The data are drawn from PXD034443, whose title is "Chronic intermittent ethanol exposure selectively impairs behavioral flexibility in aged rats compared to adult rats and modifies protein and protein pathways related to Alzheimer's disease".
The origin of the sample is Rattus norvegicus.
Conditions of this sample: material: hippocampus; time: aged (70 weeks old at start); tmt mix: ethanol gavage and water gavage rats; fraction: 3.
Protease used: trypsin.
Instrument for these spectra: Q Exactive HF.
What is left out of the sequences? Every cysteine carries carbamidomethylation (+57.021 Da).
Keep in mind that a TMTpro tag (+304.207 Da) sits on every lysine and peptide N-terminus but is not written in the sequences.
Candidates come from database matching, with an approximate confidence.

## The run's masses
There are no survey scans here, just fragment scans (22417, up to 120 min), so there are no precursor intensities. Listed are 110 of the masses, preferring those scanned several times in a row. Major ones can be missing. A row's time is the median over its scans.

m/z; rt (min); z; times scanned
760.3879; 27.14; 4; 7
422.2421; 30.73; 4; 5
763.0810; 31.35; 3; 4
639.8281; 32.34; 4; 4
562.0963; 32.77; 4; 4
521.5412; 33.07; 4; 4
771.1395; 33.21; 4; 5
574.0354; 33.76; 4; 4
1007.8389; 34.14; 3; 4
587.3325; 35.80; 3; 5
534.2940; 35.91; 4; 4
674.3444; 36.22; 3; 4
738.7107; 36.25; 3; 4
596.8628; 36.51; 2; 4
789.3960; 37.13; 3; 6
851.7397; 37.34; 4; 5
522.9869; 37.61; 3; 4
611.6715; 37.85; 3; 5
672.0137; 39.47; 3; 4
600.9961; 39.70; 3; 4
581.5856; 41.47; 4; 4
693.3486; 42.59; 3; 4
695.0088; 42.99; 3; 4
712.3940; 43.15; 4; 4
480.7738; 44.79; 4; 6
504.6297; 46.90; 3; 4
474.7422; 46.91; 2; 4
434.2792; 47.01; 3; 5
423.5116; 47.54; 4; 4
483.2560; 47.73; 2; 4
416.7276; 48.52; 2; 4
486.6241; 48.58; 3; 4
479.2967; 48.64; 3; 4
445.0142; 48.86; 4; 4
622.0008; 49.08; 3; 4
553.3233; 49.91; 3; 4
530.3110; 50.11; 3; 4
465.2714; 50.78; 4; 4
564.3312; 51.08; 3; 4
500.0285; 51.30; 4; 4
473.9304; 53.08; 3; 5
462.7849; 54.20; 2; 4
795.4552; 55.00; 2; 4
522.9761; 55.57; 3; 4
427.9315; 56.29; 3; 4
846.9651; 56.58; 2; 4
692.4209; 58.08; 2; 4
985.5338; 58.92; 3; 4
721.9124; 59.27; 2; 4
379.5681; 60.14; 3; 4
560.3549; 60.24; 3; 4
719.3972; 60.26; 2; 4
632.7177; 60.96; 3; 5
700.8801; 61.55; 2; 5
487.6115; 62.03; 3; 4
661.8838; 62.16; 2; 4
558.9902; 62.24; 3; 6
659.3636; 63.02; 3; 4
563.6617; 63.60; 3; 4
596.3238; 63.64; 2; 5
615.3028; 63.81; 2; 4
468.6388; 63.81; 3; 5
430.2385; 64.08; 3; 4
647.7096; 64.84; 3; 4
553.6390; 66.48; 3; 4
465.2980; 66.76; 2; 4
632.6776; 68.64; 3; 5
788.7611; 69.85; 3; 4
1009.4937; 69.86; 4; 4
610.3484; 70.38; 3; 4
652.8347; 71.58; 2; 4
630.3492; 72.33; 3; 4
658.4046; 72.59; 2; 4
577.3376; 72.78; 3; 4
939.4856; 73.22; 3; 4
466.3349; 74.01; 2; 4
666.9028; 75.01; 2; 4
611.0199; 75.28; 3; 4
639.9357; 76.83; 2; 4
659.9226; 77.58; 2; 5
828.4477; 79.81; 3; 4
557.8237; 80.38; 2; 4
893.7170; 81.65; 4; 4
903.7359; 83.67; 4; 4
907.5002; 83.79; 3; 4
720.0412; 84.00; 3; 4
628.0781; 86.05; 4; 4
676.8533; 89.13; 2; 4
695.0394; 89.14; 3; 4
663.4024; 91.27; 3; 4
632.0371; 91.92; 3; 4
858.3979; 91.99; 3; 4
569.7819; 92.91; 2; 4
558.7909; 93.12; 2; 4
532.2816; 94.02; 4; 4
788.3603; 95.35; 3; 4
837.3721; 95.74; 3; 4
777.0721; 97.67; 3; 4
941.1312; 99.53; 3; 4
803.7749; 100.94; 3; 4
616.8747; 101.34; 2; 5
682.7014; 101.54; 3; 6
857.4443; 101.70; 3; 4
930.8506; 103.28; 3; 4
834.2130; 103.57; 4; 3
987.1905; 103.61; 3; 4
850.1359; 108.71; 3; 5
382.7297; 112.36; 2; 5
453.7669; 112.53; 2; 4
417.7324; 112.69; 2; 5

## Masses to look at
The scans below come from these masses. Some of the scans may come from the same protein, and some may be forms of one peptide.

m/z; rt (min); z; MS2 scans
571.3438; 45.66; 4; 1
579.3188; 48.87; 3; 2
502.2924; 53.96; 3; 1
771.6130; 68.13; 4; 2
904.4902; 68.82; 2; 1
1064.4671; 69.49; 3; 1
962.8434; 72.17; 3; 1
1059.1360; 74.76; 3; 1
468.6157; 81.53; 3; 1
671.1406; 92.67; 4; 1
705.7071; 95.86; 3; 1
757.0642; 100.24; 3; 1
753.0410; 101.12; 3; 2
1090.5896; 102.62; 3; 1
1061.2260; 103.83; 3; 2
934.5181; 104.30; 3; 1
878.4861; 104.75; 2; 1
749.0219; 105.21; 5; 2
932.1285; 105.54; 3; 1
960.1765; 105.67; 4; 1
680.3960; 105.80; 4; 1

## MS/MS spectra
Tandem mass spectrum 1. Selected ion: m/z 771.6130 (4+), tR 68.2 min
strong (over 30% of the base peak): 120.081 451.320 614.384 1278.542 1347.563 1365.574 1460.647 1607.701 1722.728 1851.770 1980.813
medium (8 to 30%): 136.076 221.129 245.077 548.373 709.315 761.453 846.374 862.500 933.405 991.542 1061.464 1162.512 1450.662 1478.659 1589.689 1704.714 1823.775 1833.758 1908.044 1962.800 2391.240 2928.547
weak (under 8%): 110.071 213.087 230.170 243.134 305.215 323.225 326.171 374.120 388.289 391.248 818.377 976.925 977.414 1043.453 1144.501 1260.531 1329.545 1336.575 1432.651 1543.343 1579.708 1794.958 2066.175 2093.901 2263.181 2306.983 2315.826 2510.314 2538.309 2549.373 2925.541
Marked peaks: 110.071 is imm H, 120.081 is imm F, 136.076 is imm Y, 243.134 is internal-LE, 245.077 is internal-ED, 305.215 is whole tag, 374.120 is internal-EDE, 451.320 is y1, 614.384 is y2, 709.315 is b3, 761.453 is y3, 818.377 is a4, 846.374 is b4, 862.500 is y4, 933.405 is b5, 991.542 is y5, 1043.453 is b6-H2O, 1061.464 is b6, 1144.501 is b7-H2O, 1162.512 is b7, 1962.800 is b14-NH3
Rank 1: ECDHSQTDSLEDEEIETFYK, probability 99%

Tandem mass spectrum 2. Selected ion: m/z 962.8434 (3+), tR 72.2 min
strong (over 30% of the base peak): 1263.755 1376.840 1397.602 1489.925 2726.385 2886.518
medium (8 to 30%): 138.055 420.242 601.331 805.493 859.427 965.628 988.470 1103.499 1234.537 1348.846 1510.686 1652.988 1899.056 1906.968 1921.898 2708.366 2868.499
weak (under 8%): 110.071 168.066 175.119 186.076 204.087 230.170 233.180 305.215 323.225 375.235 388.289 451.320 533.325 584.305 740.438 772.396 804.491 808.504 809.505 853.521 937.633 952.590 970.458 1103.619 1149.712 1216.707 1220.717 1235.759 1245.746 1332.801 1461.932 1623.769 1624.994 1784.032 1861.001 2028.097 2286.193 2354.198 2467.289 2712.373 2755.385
Marked peaks: 175.119 is y1, 305.215 is whole tag, 375.235 is y3, 420.242 is b1, 533.325 is b2, 584.305 is y5-NH3, 601.331 is y5, 772.396 is y7, 859.427 is y8, 937.633 is a3, 965.628 is b3, 970.458 is y9-H2O, 988.470 is y9, 1103.499 is y10, 1149.712 is b5, 1234.537 is y11, 1235.759 is a6, 1245.746 is b6-H2O, 1263.755 is b6, 1348.846 is a7, 1376.840 is b7, 1397.602 is y12, 1461.932 is a8, 1489.925 is b8, 1510.686 is y13, 1623.769 is y14, 1624.994 is a9, 1652.988 is b9, 1784.032 is b10, 1899.056 is b11, 1921.898 is y17, 2028.097 is b12, 2286.193 is b15, 2354.198 is y18, 2467.289 is y19, 2886.518 is prec
Rank 1: DLKPSNILYMDESGNPESIR, probability 99%

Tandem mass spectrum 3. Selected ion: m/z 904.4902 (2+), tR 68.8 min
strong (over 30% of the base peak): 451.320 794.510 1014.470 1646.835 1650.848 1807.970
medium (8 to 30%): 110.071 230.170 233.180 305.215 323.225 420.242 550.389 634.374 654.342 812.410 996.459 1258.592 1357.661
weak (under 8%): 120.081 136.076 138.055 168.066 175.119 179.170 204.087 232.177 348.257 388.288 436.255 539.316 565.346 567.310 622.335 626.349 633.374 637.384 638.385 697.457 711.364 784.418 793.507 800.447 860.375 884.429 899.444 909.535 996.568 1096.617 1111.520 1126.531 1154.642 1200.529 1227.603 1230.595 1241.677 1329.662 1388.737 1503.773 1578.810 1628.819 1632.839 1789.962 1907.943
Marked peaks: 120.081 is imm F, 305.215 is whole tag, 420.242 is b1, 451.320 is y1, 539.316 is a2, 550.389 is y2, 567.310 is b2, 626.349 is a3, 654.342 is b3, 697.457 is y3, 711.364 is b4, 784.418 is a5, 794.510 is y4, 812.410 is b5, 899.444 is b6, 909.535 is y5, 996.459 is b7-H2O, 996.568 is y6, 1014.470 is b7, 1111.520 is b8, 1154.642 is y8, 1230.595 is a9, 1241.677 is y9, 1258.592 is b9, 1329.662 is a10, 1357.661 is b10, 1388.737 is y10, 1807.970 is prec
Rank 1: DFSGTSDPFVK, probability 99%

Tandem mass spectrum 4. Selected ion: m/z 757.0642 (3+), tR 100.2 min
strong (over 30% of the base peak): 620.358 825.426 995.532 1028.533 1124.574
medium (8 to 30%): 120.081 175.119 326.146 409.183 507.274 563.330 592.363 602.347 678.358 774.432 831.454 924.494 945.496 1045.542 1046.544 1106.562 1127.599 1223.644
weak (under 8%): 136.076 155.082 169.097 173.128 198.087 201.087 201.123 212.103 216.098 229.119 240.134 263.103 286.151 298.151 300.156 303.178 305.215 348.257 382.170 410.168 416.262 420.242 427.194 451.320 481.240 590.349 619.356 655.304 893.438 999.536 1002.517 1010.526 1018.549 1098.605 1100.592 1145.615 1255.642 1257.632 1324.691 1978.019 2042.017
Marked peaks: 120.081 is imm F, 155.082 is internal-PG, 173.128 is internal-SL-CO, 175.119 is y1, 198.087 is internal-NT-H2O, 201.087 is internal-EA, 201.123 is internal-SL, 212.103 is internal-PGG, 216.098 is internal-NT, 229.119 is internal-VE, 263.103 is internal-FD, 286.151 is y2-NH3, 300.156 is internal-VEA, 303.178 is y2, 305.215 is whole tag, 326.146 is internal-PGGN, 410.168 is internal-FDF, 416.262 is y3, 420.242 is b1, 427.194 is internal-PGGNT, 507.274 is b2, 563.330 is y4, 592.363 is a3, 602.347 is b3-H2O, 620.358 is b3, 678.358 is y5, 774.432 is b5, 825.426 is y6, 831.454 is b6, 924.494 is y7, 945.496 is b7, 995.532 is y8, 1018.549 is a8, 1028.533 is b8-H2O, 1046.544 is b8, 1106.562 is y9-H2O, 1124.574 is y9, 1127.599 is b9-H2O, 1145.615 is b9, 1223.644 is y10, 1257.632 is b10-NH3, 1324.691 is y11
Rank 1: DSLPGGNTVEAVFDFIQR, probability 99%

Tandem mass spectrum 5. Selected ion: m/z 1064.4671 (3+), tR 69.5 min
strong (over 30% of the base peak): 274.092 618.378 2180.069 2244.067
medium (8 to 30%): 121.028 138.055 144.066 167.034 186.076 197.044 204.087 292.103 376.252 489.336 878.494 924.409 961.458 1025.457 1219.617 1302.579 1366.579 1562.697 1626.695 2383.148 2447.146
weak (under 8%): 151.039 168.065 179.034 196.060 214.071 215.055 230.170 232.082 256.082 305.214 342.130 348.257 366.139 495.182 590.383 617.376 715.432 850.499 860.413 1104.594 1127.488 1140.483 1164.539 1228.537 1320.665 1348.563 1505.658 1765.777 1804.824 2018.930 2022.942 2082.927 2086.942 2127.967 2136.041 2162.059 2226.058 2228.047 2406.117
Marked peaks: 138.055 is oxonium HexNAc fragment, 144.066 is oxonium HexNAc fragment, 168.065 is oxonium HexNAc-2H2O, 186.076 is oxonium HexNAc-H2O, 204.087 is oxonium HexNAc, 274.092 is oxonium NeuAc-H2O, 292.103 is oxonium NeuAc, 305.214 is whole tag, 342.130 is internal-PED, 348.257 is a1, 366.139 is oxonium HexHexNAc, 376.252 is b1, 489.336 is b2, 590.383 is a3, 618.378 is b3, 715.432 is b4, 850.499 is a5, 860.413 is y8-CH4SO, 878.494 is b5, 924.409 is y8, 961.458 is y9-CH4SO, 1025.457 is y9, 1104.594 is b7, 1140.483 is y10, 1219.617 is b8, 1302.579 is y12-CH4SO, 1320.665 is b9, 1348.563 is y12-H2O, 1366.579 is y12, 1562.697 is y14-CH4SO, 1626.695 is y14, 1804.824 is y16-CH4SO, 2244.067 is Y0, 2447.146 is Y1
Rank 1: ALEPYPEDTPTEM[Oxidation]TSSR plus O-linked sugar of composition HexNAc1Hex1NeuAc2 (+947.323 Da), site not determined, probability 90%

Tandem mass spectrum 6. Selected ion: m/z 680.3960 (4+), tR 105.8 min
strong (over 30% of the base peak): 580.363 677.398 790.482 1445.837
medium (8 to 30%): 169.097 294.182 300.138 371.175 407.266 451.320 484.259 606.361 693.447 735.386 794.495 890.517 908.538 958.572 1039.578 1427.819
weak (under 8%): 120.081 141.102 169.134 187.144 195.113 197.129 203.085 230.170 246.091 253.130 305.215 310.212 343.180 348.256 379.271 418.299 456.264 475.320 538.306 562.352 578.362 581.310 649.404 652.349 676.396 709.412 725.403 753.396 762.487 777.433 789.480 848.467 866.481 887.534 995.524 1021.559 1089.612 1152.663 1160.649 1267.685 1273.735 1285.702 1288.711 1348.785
Marked peaks: 141.102 is internal-PA-CO, 169.097 is internal-PA, 169.134 is internal-PV-CO, 195.113 is internal-PP, 197.129 is internal-PV, 203.085 is internal-MA, 246.091 is internal-MN, 294.182 is internal-PPV, 300.138 is internal-PAM, 305.215 is whole tag, 310.212 is internal-PVI, 371.175 is internal-PAMA, 407.266 is internal-IPPV, 418.299 is b1, 451.320 is y1, 475.320 is b2, 484.259 is internal-PAMAI, 538.306 is internal-PPVIM, 562.352 is y2-H2O, 578.362 is a3, 580.363 is y2, 581.310 is internal-PAMAIP, 606.361 is b3, 649.404 is a4, 652.349 is internal-PPVIMN, 677.398 is b4, 693.447 is y3, 762.487 is a5, 790.482 is b5, 794.495 is y4, 887.534 is b6, 908.538 is y5, 958.572 is b7, 1021.559 is y6-H2O, 1039.578 is y6, 1089.612 is b8, 1152.663 is y7, 1160.649 is b9, 1273.735 is b10, 1348.785 is y9, 1427.819 is y10-H2O, 1445.837 is y10
Rank 1: IGMAIPAMAIPPVIMNTLEK, probability 99%

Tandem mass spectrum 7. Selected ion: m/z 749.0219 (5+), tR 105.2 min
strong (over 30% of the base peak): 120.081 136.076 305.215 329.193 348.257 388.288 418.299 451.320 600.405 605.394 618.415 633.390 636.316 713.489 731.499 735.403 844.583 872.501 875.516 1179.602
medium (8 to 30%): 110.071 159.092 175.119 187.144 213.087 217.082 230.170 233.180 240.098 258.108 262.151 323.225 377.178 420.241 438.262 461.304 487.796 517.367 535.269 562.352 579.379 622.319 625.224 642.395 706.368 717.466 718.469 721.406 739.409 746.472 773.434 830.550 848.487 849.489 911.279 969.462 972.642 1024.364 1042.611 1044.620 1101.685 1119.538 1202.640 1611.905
Marked peaks: 305.215 is whole tag, 418.299 is b1, 451.320 is y1, 517.367 is b2, 562.352 is y2-NH3, 579.379 is y2, 600.405 is b3-H2O, 618.415 is b3, 713.489 is b4-H2O, 731.499 is b4, 739.409 is y3, 844.583 is b5, 969.462 is y5, 972.642 is b6, 1101.685 is b7, 1179.602 is y7, 1611.905 is y8
Rank 1: LVTLLQEVDTIEQETIKPLDDCQK, probability 99%

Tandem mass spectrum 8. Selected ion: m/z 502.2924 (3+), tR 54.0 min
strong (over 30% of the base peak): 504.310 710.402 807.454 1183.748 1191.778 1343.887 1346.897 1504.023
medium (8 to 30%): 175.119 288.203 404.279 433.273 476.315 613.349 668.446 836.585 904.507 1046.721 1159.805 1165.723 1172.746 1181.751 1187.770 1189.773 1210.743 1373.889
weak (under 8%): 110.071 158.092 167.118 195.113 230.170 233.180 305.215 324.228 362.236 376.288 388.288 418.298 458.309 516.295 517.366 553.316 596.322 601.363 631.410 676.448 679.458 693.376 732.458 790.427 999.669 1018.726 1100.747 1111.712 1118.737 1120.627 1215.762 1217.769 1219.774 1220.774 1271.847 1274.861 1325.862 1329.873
Marked peaks: 158.092 is y1-NH3, 175.119 is y1, 288.203 is y2, 305.215 is whole tag, 362.236 is b1, 433.273 is b2, 476.315 is a3, 504.310 is b3, 516.295 is y4, 596.322 is y5-NH3, 601.363 is b4, 613.349 is y5, 693.376 is y6-NH3, 710.402 is y6, 790.427 is y7-NH3, 807.454 is y7, 904.507 is y8
Rank 1: GAAPPPPPPMIR, probability 99%

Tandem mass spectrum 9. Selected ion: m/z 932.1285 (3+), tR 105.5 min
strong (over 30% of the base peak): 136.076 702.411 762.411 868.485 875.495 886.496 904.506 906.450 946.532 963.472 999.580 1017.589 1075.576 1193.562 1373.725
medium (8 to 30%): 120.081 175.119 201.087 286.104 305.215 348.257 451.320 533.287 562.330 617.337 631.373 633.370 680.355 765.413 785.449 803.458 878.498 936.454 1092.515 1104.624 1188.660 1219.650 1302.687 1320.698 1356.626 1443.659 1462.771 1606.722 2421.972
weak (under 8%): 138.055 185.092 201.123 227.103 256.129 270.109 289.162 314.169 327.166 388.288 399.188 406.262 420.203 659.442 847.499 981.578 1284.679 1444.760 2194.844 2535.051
Marked peaks: 120.081 is imm F, 136.076 is imm Y, 175.119 is y1, 201.087 is internal-AE, 227.103 is internal-PE, 289.162 is y2, 305.215 is whole tag, 314.169 is internal-AEL, 420.203 is y3, 533.287 is y4, 562.330 is b2, 633.370 is b3, 680.355 is y5, 762.411 is b4, 847.499 is a5, 875.495 is b5, 906.450 is y7, 946.532 is b6, 963.472 is y8, 1075.576 is b7, 1092.515 is y9, 1188.660 is b8, 1193.562 is y10, 1356.626 is y11, 1443.659 is y12, 1606.722 is y13
Rank 1: WAAELAELYSYTEGPEFLMNR, probability 99%

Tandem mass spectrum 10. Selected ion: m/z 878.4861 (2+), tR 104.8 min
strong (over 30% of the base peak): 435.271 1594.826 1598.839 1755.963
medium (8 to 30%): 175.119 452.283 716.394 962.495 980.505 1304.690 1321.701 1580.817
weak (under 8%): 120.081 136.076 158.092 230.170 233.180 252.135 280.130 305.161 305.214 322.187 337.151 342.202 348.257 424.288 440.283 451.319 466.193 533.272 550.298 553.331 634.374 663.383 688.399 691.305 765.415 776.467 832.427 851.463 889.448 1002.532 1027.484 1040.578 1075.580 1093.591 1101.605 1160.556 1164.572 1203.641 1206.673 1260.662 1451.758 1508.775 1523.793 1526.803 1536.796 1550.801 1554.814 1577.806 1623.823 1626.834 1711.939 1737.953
Marked peaks: 120.081 is imm F, 136.076 is imm Y, 158.092 is y1-NH3, 175.119 is y1, 305.161 is y2-NH3, 305.214 is whole tag, 322.187 is y2, 342.202 is internal-ILD, 424.288 is a1, 435.271 is y3, 452.283 is b1, 533.272 is y4-NH3, 550.298 is y4, 553.331 is b2, 663.383 is y5, 688.399 is a3, 716.394 is b3, 776.467 is y6, 962.495 is b5-H2O, 980.505 is b5, 1040.578 is y8, 1075.580 is b6-H2O, 1093.591 is b6, 1203.641 is y9, 1206.673 is b7, 1304.690 is y10, 1321.701 is b8, 1755.963 is prec
Rank 1: FTYYTILDIFR, probability 99%

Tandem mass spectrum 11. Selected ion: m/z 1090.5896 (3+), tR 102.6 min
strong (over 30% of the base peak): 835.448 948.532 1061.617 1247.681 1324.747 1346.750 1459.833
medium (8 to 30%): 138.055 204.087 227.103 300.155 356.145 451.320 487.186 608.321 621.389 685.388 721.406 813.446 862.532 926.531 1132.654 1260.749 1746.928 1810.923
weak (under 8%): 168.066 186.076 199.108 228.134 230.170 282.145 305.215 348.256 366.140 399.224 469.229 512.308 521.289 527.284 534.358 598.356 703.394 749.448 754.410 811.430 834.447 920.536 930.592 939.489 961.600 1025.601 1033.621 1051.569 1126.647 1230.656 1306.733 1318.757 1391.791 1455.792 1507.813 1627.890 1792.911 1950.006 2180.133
Marked peaks: 199.108 is internal-PT, 227.103 is internal-PE, 228.134 is internal-IN, 300.155 is internal-LAD, 305.215 is whole tag, 356.145 is internal-PEE, 399.224 is internal-LADV, 451.320 is y1, 469.229 is internal-LPEE, 487.186 is internal-PEEM, 512.308 is internal-PTTVL, 521.289 is b2, 534.358 is y2-CH4SO, 598.356 is y2, 608.321 is b3, 621.389 is y3-CH4SO, 685.388 is y3, 703.394 is b4-H2O, 721.406 is b4, 749.448 is y4-CH4SO, 813.446 is y4, 835.448 is b5, 862.532 is y5-CH4SO, 920.536 is a6, 926.531 is y5, 948.532 is b6, 961.600 is y6-CH4SO, 1025.601 is y6, 1033.621 is a7, 1061.617 is b7, 1126.647 is y7, 1132.654 is b8, 1230.656 is b9-NH3, 1247.681 is b9, 1260.749 is y9-CH4SO, 1306.733 is y9-H2O, 1318.757 is a10, 1324.747 is y9, 1346.750 is b10, 1391.791 is y10-CH4SO, 1455.792 is y10, 1459.833 is b11, 1746.928 is y13-CH4SO, 1792.911 is y13-H2O, 1810.923 is y13
Rank 1: TDSINILADVLPEEMPTTVLQSM[Oxidation]K, probability 99%

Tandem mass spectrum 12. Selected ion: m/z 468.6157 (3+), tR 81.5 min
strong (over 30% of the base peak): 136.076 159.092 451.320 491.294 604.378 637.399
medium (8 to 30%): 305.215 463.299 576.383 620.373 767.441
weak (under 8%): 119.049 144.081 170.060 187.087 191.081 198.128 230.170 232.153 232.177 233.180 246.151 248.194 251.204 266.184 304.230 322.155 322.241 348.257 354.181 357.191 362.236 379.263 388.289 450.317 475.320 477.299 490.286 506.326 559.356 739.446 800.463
Marked peaks: -
Rank 1: no peptide assigned

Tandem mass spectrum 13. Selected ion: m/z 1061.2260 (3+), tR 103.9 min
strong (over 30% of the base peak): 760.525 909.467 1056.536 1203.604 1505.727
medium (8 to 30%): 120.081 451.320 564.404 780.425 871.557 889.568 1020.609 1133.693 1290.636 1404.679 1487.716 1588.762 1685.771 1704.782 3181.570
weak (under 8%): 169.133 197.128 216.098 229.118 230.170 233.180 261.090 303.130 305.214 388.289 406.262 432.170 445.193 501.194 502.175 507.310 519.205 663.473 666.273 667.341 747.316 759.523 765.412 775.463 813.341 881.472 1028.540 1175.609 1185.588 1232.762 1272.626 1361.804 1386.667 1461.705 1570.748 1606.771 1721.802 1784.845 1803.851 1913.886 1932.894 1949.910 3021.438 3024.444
Marked peaks: 120.081 is imm F, 169.133 is internal-PV-CO, 197.128 is internal-PV, 216.098 is internal-NT, 229.118 is internal-VE, 261.090 is internal-ME, 303.130 is internal-SNT, 305.214 is whole tag, 406.262 is b1, 432.170 is internal-NTTD, 445.193 is internal-TDVE, 451.320 is y1, 507.310 is b2, 564.404 is y2, 663.473 is y3, 667.341 is b3, 760.525 is y4, 780.425 is b4, 871.557 is y5-H2O, 881.472 is a5, 889.568 is y5, 909.467 is b5, 1020.609 is y6, 1028.540 is a6, 1056.536 is b6, 1133.693 is y7, 1175.609 is a7, 1185.588 is b7-H2O, 1203.604 is b7, 1232.762 is y8, 1272.626 is b8-H2O, 1290.636 is b8, 1361.804 is y9, 1386.667 is b9-H2O, 1404.679 is b9, 1487.716 is b10-H2O, 1505.727 is b10, 1588.762 is b11-H2O, 1606.771 is b11, 1704.782 is b12-NH3, 1721.802 is b12, 1803.851 is b13-NH3, 1932.894 is b14-NH3, 1949.910 is b14
Rank 1: TTCLEFFSNTTDVEVLMEPVLK, probability 99%

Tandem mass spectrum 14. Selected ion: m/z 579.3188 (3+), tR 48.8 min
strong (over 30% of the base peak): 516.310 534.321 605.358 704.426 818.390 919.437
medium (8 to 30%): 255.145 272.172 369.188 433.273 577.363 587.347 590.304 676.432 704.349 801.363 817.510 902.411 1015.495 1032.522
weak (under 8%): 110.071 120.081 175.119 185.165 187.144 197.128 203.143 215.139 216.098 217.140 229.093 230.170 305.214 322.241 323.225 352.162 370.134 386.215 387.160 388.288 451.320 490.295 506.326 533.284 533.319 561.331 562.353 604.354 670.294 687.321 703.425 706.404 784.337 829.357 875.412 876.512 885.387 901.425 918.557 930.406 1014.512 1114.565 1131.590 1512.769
Marked peaks: 120.081 is imm F, 175.119 is y1, 187.144 is internal-IT-CO, 197.128 is internal-IT-H2O, 215.139 is internal-IT, 216.098 is internal-TN, 229.093 is internal-NN, 255.145 is y2-NH3, 272.172 is y2, 305.214 is whole tag, 369.188 is y3-NH3, 386.215 is y3, 387.160 is internal-TNNG, 433.273 is b1, 506.326 is a2, 516.310 is b2-H2O, 533.284 is y4, 534.321 is b2, 577.363 is a3, 587.347 is b3-H2O, 590.304 is y5, 605.358 is b3, 676.432 is a4, 687.321 is y6-NH3, 704.349 is y6, 704.426 is b4, 801.363 is y7-NH3, 817.510 is b5, 818.390 is y7, 901.425 is y8-H2O, 902.411 is y8-NH3, 918.557 is b6, 919.437 is y8, 1014.512 is y9-H2O, 1015.495 is y9-NH3, 1032.522 is y9, 1114.565 is y10-NH3, 1131.590 is y10
Rank 1: QTAVITNNGFNPR, probability 99%

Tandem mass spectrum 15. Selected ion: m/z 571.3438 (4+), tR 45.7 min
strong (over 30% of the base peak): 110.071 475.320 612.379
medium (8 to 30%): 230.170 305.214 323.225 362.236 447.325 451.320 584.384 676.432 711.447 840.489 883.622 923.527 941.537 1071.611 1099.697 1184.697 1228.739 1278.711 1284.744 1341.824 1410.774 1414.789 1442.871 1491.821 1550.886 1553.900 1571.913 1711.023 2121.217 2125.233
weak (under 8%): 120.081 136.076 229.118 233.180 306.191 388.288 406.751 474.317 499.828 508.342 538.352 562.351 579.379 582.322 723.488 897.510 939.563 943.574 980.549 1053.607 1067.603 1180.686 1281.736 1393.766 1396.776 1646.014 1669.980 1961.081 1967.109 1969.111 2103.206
Marked peaks: 110.071 is imm H, 229.118 is internal-VE, 305.214 is whole tag, 362.236 is b1, 447.325 is a2, 451.320 is y1, 475.320 is b2, 499.828 is y3++, 584.384 is a3, 612.379 is b3, 711.447 is b4, 840.489 is b5, 883.622 is y2, 923.527 is b6-H2O, 941.537 is b6, 1099.697 is y4, 1228.739 is y5, 1341.824 is y6, 1442.871 is y7, 1553.900 is y8-H2O, 1571.913 is y8
Rank 1: GIHVETLETDKK, probability 99%

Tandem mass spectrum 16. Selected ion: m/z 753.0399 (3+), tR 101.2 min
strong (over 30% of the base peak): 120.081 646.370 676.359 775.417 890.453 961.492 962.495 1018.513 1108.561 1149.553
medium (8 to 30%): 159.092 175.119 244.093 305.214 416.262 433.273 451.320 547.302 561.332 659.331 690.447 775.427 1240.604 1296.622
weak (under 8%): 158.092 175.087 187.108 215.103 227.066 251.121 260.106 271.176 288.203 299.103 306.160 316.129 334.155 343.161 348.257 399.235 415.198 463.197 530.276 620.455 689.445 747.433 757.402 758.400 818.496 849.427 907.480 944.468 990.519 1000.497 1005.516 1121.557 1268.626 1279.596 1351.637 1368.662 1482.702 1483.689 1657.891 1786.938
Marked peaks: 120.081 is imm F, 158.092 is y1-NH3, 159.092 is imm W, 175.119 is y1, 187.108 is internal-DV-CO, 215.103 is internal-DV, 244.093 is internal-QD, 260.106 is internal-QM, 271.176 is y2-NH3, 288.203 is y2, 305.214 is whole tag, 306.160 is internal-FW-CO, 316.129 is internal-WE, 334.155 is internal-FW, 343.161 is internal-QDV, 399.235 is y3-NH3, 415.198 is internal-WEV, 416.262 is y3, 433.273 is b1, 463.197 is internal-FWE, 530.276 is y4-NH3, 547.302 is y4, 561.332 is b2, 646.370 is y5, 659.331 is b3-NH3, 676.359 is b3, 747.433 is a4, 758.400 is b4-NH3, 775.417 is y6, 775.427 is b4, 890.453 is b5, 944.468 is y7-NH3, 961.492 is y7, 990.519 is a6, 1000.497 is b6-H2O, 1018.513 is b6, 1108.561 is y8, 1121.557 is a7, 1149.553 is b7, 1268.626 is a8, 1279.596 is b8-NH3, 1296.622 is b8, 1482.702 is b9
Rank 1: QQDVDQMFWEVMQLR, probability 99%

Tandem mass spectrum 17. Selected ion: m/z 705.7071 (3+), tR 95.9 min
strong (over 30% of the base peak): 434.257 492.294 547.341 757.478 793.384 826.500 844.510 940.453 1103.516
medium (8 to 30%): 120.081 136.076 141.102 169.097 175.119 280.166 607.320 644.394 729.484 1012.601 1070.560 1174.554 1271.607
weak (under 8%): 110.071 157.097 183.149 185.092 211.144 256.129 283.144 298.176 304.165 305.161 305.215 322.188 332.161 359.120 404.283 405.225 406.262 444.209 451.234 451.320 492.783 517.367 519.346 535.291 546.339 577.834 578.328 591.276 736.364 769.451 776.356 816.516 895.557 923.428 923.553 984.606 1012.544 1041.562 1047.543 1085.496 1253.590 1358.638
Marked peaks: 120.081 is imm F, 136.076 is imm Y, 141.102 is internal-PA-CO, 157.097 is internal-SP-CO, 169.097 is internal-PA, 175.119 is y1, 183.149 is internal-LP-CO, 185.092 is internal-SP, 211.144 is internal-LP, 256.129 is internal-SPA, 280.166 is internal-PLS-H2O, 298.176 is internal-PLS, 304.165 is y5++, 305.161 is y2-NH3, 305.215 is whole tag, 322.188 is y2, 332.161 is internal-PAY, 359.120 is internal-GEDG, 406.262 is a1, 434.257 is b1, 492.294 is y4, 519.346 is a2, 547.341 is b2, 607.320 is y5, 644.394 is b3, 729.484 is a4, 736.364 is y6, 757.478 is b4, 776.356 is y7-NH3, 793.384 is y7, 816.516 is a5, 826.500 is b5-H2O, 844.510 is b5, 923.428 is y8-NH3, 923.553 is b6-H2O, 940.453 is y8, 984.606 is a7, 1012.601 is b7, 1085.496 is y9-H2O, 1103.516 is y9, 1174.554 is y10, 1253.590 is y11-H2O, 1271.607 is y11, 1358.638 is y12
Rank 1: ELPLSPAYFGEDGIFR, probability 99%

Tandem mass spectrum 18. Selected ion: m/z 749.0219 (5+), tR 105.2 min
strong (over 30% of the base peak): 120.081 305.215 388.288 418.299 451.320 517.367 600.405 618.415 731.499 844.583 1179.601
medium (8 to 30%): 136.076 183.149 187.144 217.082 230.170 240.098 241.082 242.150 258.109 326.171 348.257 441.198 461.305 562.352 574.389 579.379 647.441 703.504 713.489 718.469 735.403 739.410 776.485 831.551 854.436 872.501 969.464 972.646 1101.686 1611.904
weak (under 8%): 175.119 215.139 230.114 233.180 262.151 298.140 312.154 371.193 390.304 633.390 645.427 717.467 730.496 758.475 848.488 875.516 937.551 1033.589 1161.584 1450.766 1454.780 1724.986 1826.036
The same precursor as scan 7 and at about the same time. Shared peaks include scan 7's b6, b7, y1, y2, y3, y5, y7 and y8.
Marked peaks: 187.144 is internal-TL-CO, 215.139 is internal-TL, 217.082 is internal-DT, 230.114 is internal-QE-CO, 240.098 is internal-QE-H2O, 242.150 is internal-LQ, 258.109 is internal-QE, 305.215 is whole tag, 326.171 is internal-PLD, 371.193 is internal-LQE, 390.304 is a1, 418.299 is b1, 441.198 is internal-PLDD, 451.320 is y1, 517.367 is b2, 562.352 is y2-NH3, 579.379 is y2, 600.405 is b3-H2O, 618.415 is b3, 647.441 is internal-TIK, 703.504 is a4, 713.489 is b4-H2O, 731.499 is b4, 739.410 is y3, 758.475 is internal-KPLD, 776.485 is internal-ETIK, 844.583 is b5, 854.436 is y4, 969.464 is y5, 972.646 is b6, 1101.686 is b7, 1161.584 is y7-H2O, 1179.601 is y7, 1611.904 is y8, 1724.986 is y9, 1826.036 is y10
Rank 1: LVTLLQEVDTIEQETIKPLDDCQK, probability 99%

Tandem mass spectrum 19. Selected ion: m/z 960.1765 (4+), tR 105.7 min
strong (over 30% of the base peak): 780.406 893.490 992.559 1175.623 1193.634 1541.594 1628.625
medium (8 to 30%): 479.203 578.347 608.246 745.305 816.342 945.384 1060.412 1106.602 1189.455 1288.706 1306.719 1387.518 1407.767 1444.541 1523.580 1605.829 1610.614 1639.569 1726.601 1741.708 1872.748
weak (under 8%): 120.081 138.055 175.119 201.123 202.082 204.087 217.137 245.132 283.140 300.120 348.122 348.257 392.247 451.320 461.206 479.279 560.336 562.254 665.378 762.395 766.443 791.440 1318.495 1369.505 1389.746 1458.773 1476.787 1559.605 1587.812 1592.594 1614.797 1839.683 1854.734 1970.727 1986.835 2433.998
Marked peaks: 175.119 is y1, 201.123 is internal-SL, 202.082 is internal-NS, 217.137 is internal-ML-CO, 245.132 is internal-ML, 348.122 is internal-SEM, 392.247 is b1, 461.206 is internal-SEML, 479.203 is y4, 479.279 is b2, 560.336 is b3-H2O, 578.347 is b3, 608.246 is y5, 665.378 is b4, 745.305 is y6, 762.395 is b5-H2O, 780.406 is b5, 816.342 is y7, 893.490 is b6, 945.384 is y8, 992.559 is b7, 1060.412 is y9, 1106.602 is b8, 1175.623 is b9-H2O, 1189.455 is y10, 1193.634 is b9, 1288.706 is b10-H2O, 1306.719 is b10, 1318.495 is y11, 1387.518 is y12-H3PO4, 1389.746 is b11-H2O, 1407.767 is b11, 1444.541 is y13-H3PO4, 1476.787 is b12-H2O, 1541.594 is y14-H3PO4, 1605.829 is b13-H2O, 1628.625 is y15-H3PO4, 1639.569 is y14, 1726.601 is y15, 1741.708 is y16-H3PO4, 1839.683 is y16, 1872.748 is y17-H3PO4, 1970.727 is y17, 2433.998 is y22-H3PO4
Rank 1: SSVSDLVNSLTSEMLMLSPGS[Phospho]EEDEAHEGCSR, probability 98%

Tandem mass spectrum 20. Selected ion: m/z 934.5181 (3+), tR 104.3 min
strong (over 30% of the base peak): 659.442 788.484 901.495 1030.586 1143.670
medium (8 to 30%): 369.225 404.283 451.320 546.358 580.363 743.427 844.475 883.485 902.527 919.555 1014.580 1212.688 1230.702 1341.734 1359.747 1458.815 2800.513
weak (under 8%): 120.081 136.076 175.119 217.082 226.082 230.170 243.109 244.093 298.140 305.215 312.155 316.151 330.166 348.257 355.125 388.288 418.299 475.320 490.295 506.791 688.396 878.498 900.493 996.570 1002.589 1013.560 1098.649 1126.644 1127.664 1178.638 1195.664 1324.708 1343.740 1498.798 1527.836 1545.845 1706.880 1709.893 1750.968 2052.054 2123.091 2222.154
Marked peaks: 136.076 is imm Y, 217.082 is internal-SE, 226.082 is internal-EN-H2O, 243.109 is internal-NQ, 244.093 is internal-EN, 298.140 is internal-SEV-H2O, 305.215 is whole tag, 312.155 is internal-ISE-H2O, 316.151 is internal-SEV, 330.166 is internal-ISE, 404.283 is b1, 451.320 is y1, 475.320 is b2, 546.358 is b3, 580.363 is y2, 659.442 is b4, 743.427 is y3, 788.484 is b5, 844.475 is y4, 883.485 is y5-H2O, 901.495 is y5, 902.527 is b6, 996.570 is y6-H2O, 1002.589 is a7, 1013.560 is b7-NH3, 1014.580 is y6, 1030.586 is b7, 1126.644 is b8-NH3, 1127.664 is y7, 1143.670 is b8, 1212.688 is b9-H2O, 1230.702 is b9, 1341.734 is b10-H2O, 1343.740 is y9, 1359.747 is b10, 1458.815 is b11, 1527.836 is b12-H2O, 1545.845 is b12
Rank 1: VAALENQISEVSELLGTYEK, probability 99%

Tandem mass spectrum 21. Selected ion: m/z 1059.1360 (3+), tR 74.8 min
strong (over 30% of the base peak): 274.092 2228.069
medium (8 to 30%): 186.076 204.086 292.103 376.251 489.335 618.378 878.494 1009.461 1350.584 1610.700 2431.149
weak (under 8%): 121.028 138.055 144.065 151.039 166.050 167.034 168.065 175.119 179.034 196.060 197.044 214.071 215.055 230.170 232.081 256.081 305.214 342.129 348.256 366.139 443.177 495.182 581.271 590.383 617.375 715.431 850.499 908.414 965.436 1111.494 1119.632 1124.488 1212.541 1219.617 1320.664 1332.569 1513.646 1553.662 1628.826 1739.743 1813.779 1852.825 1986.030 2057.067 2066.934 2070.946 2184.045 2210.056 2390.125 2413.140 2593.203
Marked peaks: 138.055 is oxonium HexNAc fragment, 144.065 is oxonium HexNAc fragment, 168.065 is oxonium HexNAc-2H2O, 175.119 is y1, 186.076 is oxonium HexNAc-H2O, 204.086 is oxonium HexNAc, 274.092 is oxonium NeuAc-H2O, 292.103 is oxonium NeuAc, 305.214 is whole tag, 342.129 is internal-PED, 348.256 is a1, 366.139 is oxonium HexHexNAc, 376.251 is b1, 443.177 is internal-PEDT, 489.335 is b2, 581.271 is y5, 590.383 is a3, 618.378 is b3, 715.431 is b4, 850.499 is a5, 878.494 is b5, 908.414 is y8, 1009.461 is y9, 1124.488 is y10, 1219.617 is b8, 1320.664 is b9, 1332.569 is y12-H2O, 1350.584 is y12, 1513.646 is y13, 1610.700 is y14, 1739.743 is y15, 1852.825 is y16, 2228.069 is Y0, 2431.149 is Y1
Rank 1: ALEPYPEDTPTEMTSSR and O-linked sugar of composition HexNAc1Hex1NeuAc2 (+947.323 Da), position not fixed by the fragments, probability 90%

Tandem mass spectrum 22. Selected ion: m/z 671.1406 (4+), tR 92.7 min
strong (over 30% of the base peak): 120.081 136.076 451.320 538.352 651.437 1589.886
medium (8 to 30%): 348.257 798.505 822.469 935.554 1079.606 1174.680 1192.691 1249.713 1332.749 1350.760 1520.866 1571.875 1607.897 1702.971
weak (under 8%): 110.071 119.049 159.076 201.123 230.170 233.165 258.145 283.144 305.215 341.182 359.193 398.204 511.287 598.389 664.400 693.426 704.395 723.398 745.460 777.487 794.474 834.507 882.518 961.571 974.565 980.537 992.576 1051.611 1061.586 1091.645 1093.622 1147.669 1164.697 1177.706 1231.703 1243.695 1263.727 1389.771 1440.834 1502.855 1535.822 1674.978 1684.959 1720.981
Marked peaks: 120.081 is imm F, 136.076 is imm Y, 159.076 is internal-TG, 201.123 is internal-VT, 258.145 is internal-GVT, 305.215 is whole tag, 359.193 is internal-TGLS, 451.320 is y1, 538.352 is y2, 651.437 is y3, 798.505 is y4, 961.571 is y5, 980.537 is b7, 1051.611 is a8, 1061.586 is b8-H2O, 1079.606 is b8, 1164.697 is a9, 1174.680 is b9-H2O, 1192.691 is b9, 1231.703 is b10-H2O, 1249.713 is b10, 1332.749 is b11-H2O, 1350.760 is b11, 1389.771 is b12-H2O, 1502.855 is b13-H2O, 1520.866 is b13, 1589.886 is b14-H2O, 1607.897 is b14, 1702.971 is b15-H2O, 1720.981 is b15
Rank 1: TGVTGPYVLGTGLSLYFLSK, probability 99%

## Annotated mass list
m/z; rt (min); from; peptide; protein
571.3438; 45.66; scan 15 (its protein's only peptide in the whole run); GIHVETLETDKK; Parn (rests on one peptide)
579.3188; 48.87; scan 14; QTAVITNNGFNPR; Plcd1
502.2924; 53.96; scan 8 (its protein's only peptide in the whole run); GAAPPPPPPMIR; Wipf2 (rests on one peptide)
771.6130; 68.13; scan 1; ECDHSQTDSLEDEEIETFYK; Plcd1
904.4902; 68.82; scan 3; DFSGTSDPFVK; Syt7 (or a close relative)
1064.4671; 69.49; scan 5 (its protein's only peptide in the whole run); ALEPYPEDTPTEM[Oxidation]TSSR and O-linked sugar of composition HexNAc1Hex1NeuAc2 (+947.323 Da), position not fixed by the fragments; Omg (rests on one peptide)
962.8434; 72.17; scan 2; DLKPSNILYMDESGNPESIR; Rps6ka2
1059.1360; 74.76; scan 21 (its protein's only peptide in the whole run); ALEPYPEDTPTEMTSSR with O-linked sugar of composition HexNAc1Hex1NeuAc2 (+947.323 Da) (unlocalised); Omg (rests on one peptide)
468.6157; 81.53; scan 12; unlabelled; -
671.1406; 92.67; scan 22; TGVTGPYVLGTGLSLYFLSK; Atp5pb
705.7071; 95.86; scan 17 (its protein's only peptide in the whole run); ELPLSPAYFGEDGIFR; Pbxip1 (rests on one peptide)
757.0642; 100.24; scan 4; DSLPGGNTVEAVFDFIQR; Il1rap
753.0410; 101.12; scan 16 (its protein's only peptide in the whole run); QQDVDQMFWEVMQLR; Rab3ip (rests on one peptide)
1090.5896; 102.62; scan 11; TDSINILADVLPEEMPTTVLQSM[Oxidation]K; Strip1
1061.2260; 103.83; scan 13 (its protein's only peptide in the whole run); TTCLEFFSNTTDVEVLMEPVLK; Tk2 (rests on one peptide)
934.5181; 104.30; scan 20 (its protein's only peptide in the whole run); VAALENQISEVSELLGTYEK; Gcc1 (rests on one peptide)
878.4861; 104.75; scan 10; FTYYTILDIFR; Faf2
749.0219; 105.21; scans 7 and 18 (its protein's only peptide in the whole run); LVTLLQEVDTIEQETIKPLDDCQK; Crlf3 (rests on one peptide)
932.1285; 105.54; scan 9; WAAELAELYSYTEGPEFLMNR; Strip1
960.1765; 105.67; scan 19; SSVSDLVNSLTSEMLMLSPGS[Phospho]EEDEAHEGCSR; Syt7 (or a close relative)
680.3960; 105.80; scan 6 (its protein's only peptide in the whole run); IGMAIPAMAIPPVIMNTLEK; Sfxn3 (rests on one peptide)

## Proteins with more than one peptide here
- Scans 1 and 14: 2 peptides of 1-phosphatidylinositol 4,5-bisphosphate phosphodiesterase delta-1 (Plcd1, P10688). These scans cover residues 187-206 and 671-683 of its 756 residues.
- Scans 3 and 19: 2 peptides of Isoform 2 of Synaptotagmin-7 (Syt7, Q62747-2). These scans cover residues 386-417 and 450-460 of its 687 residues. Each could also come from a close relative.
- Scans 9 and 11: 2 peptides of Striatin-interacting protein 1 (Strip1, G3V8E2). These scans cover residues 133-153 and 594-617 of its 892 residues.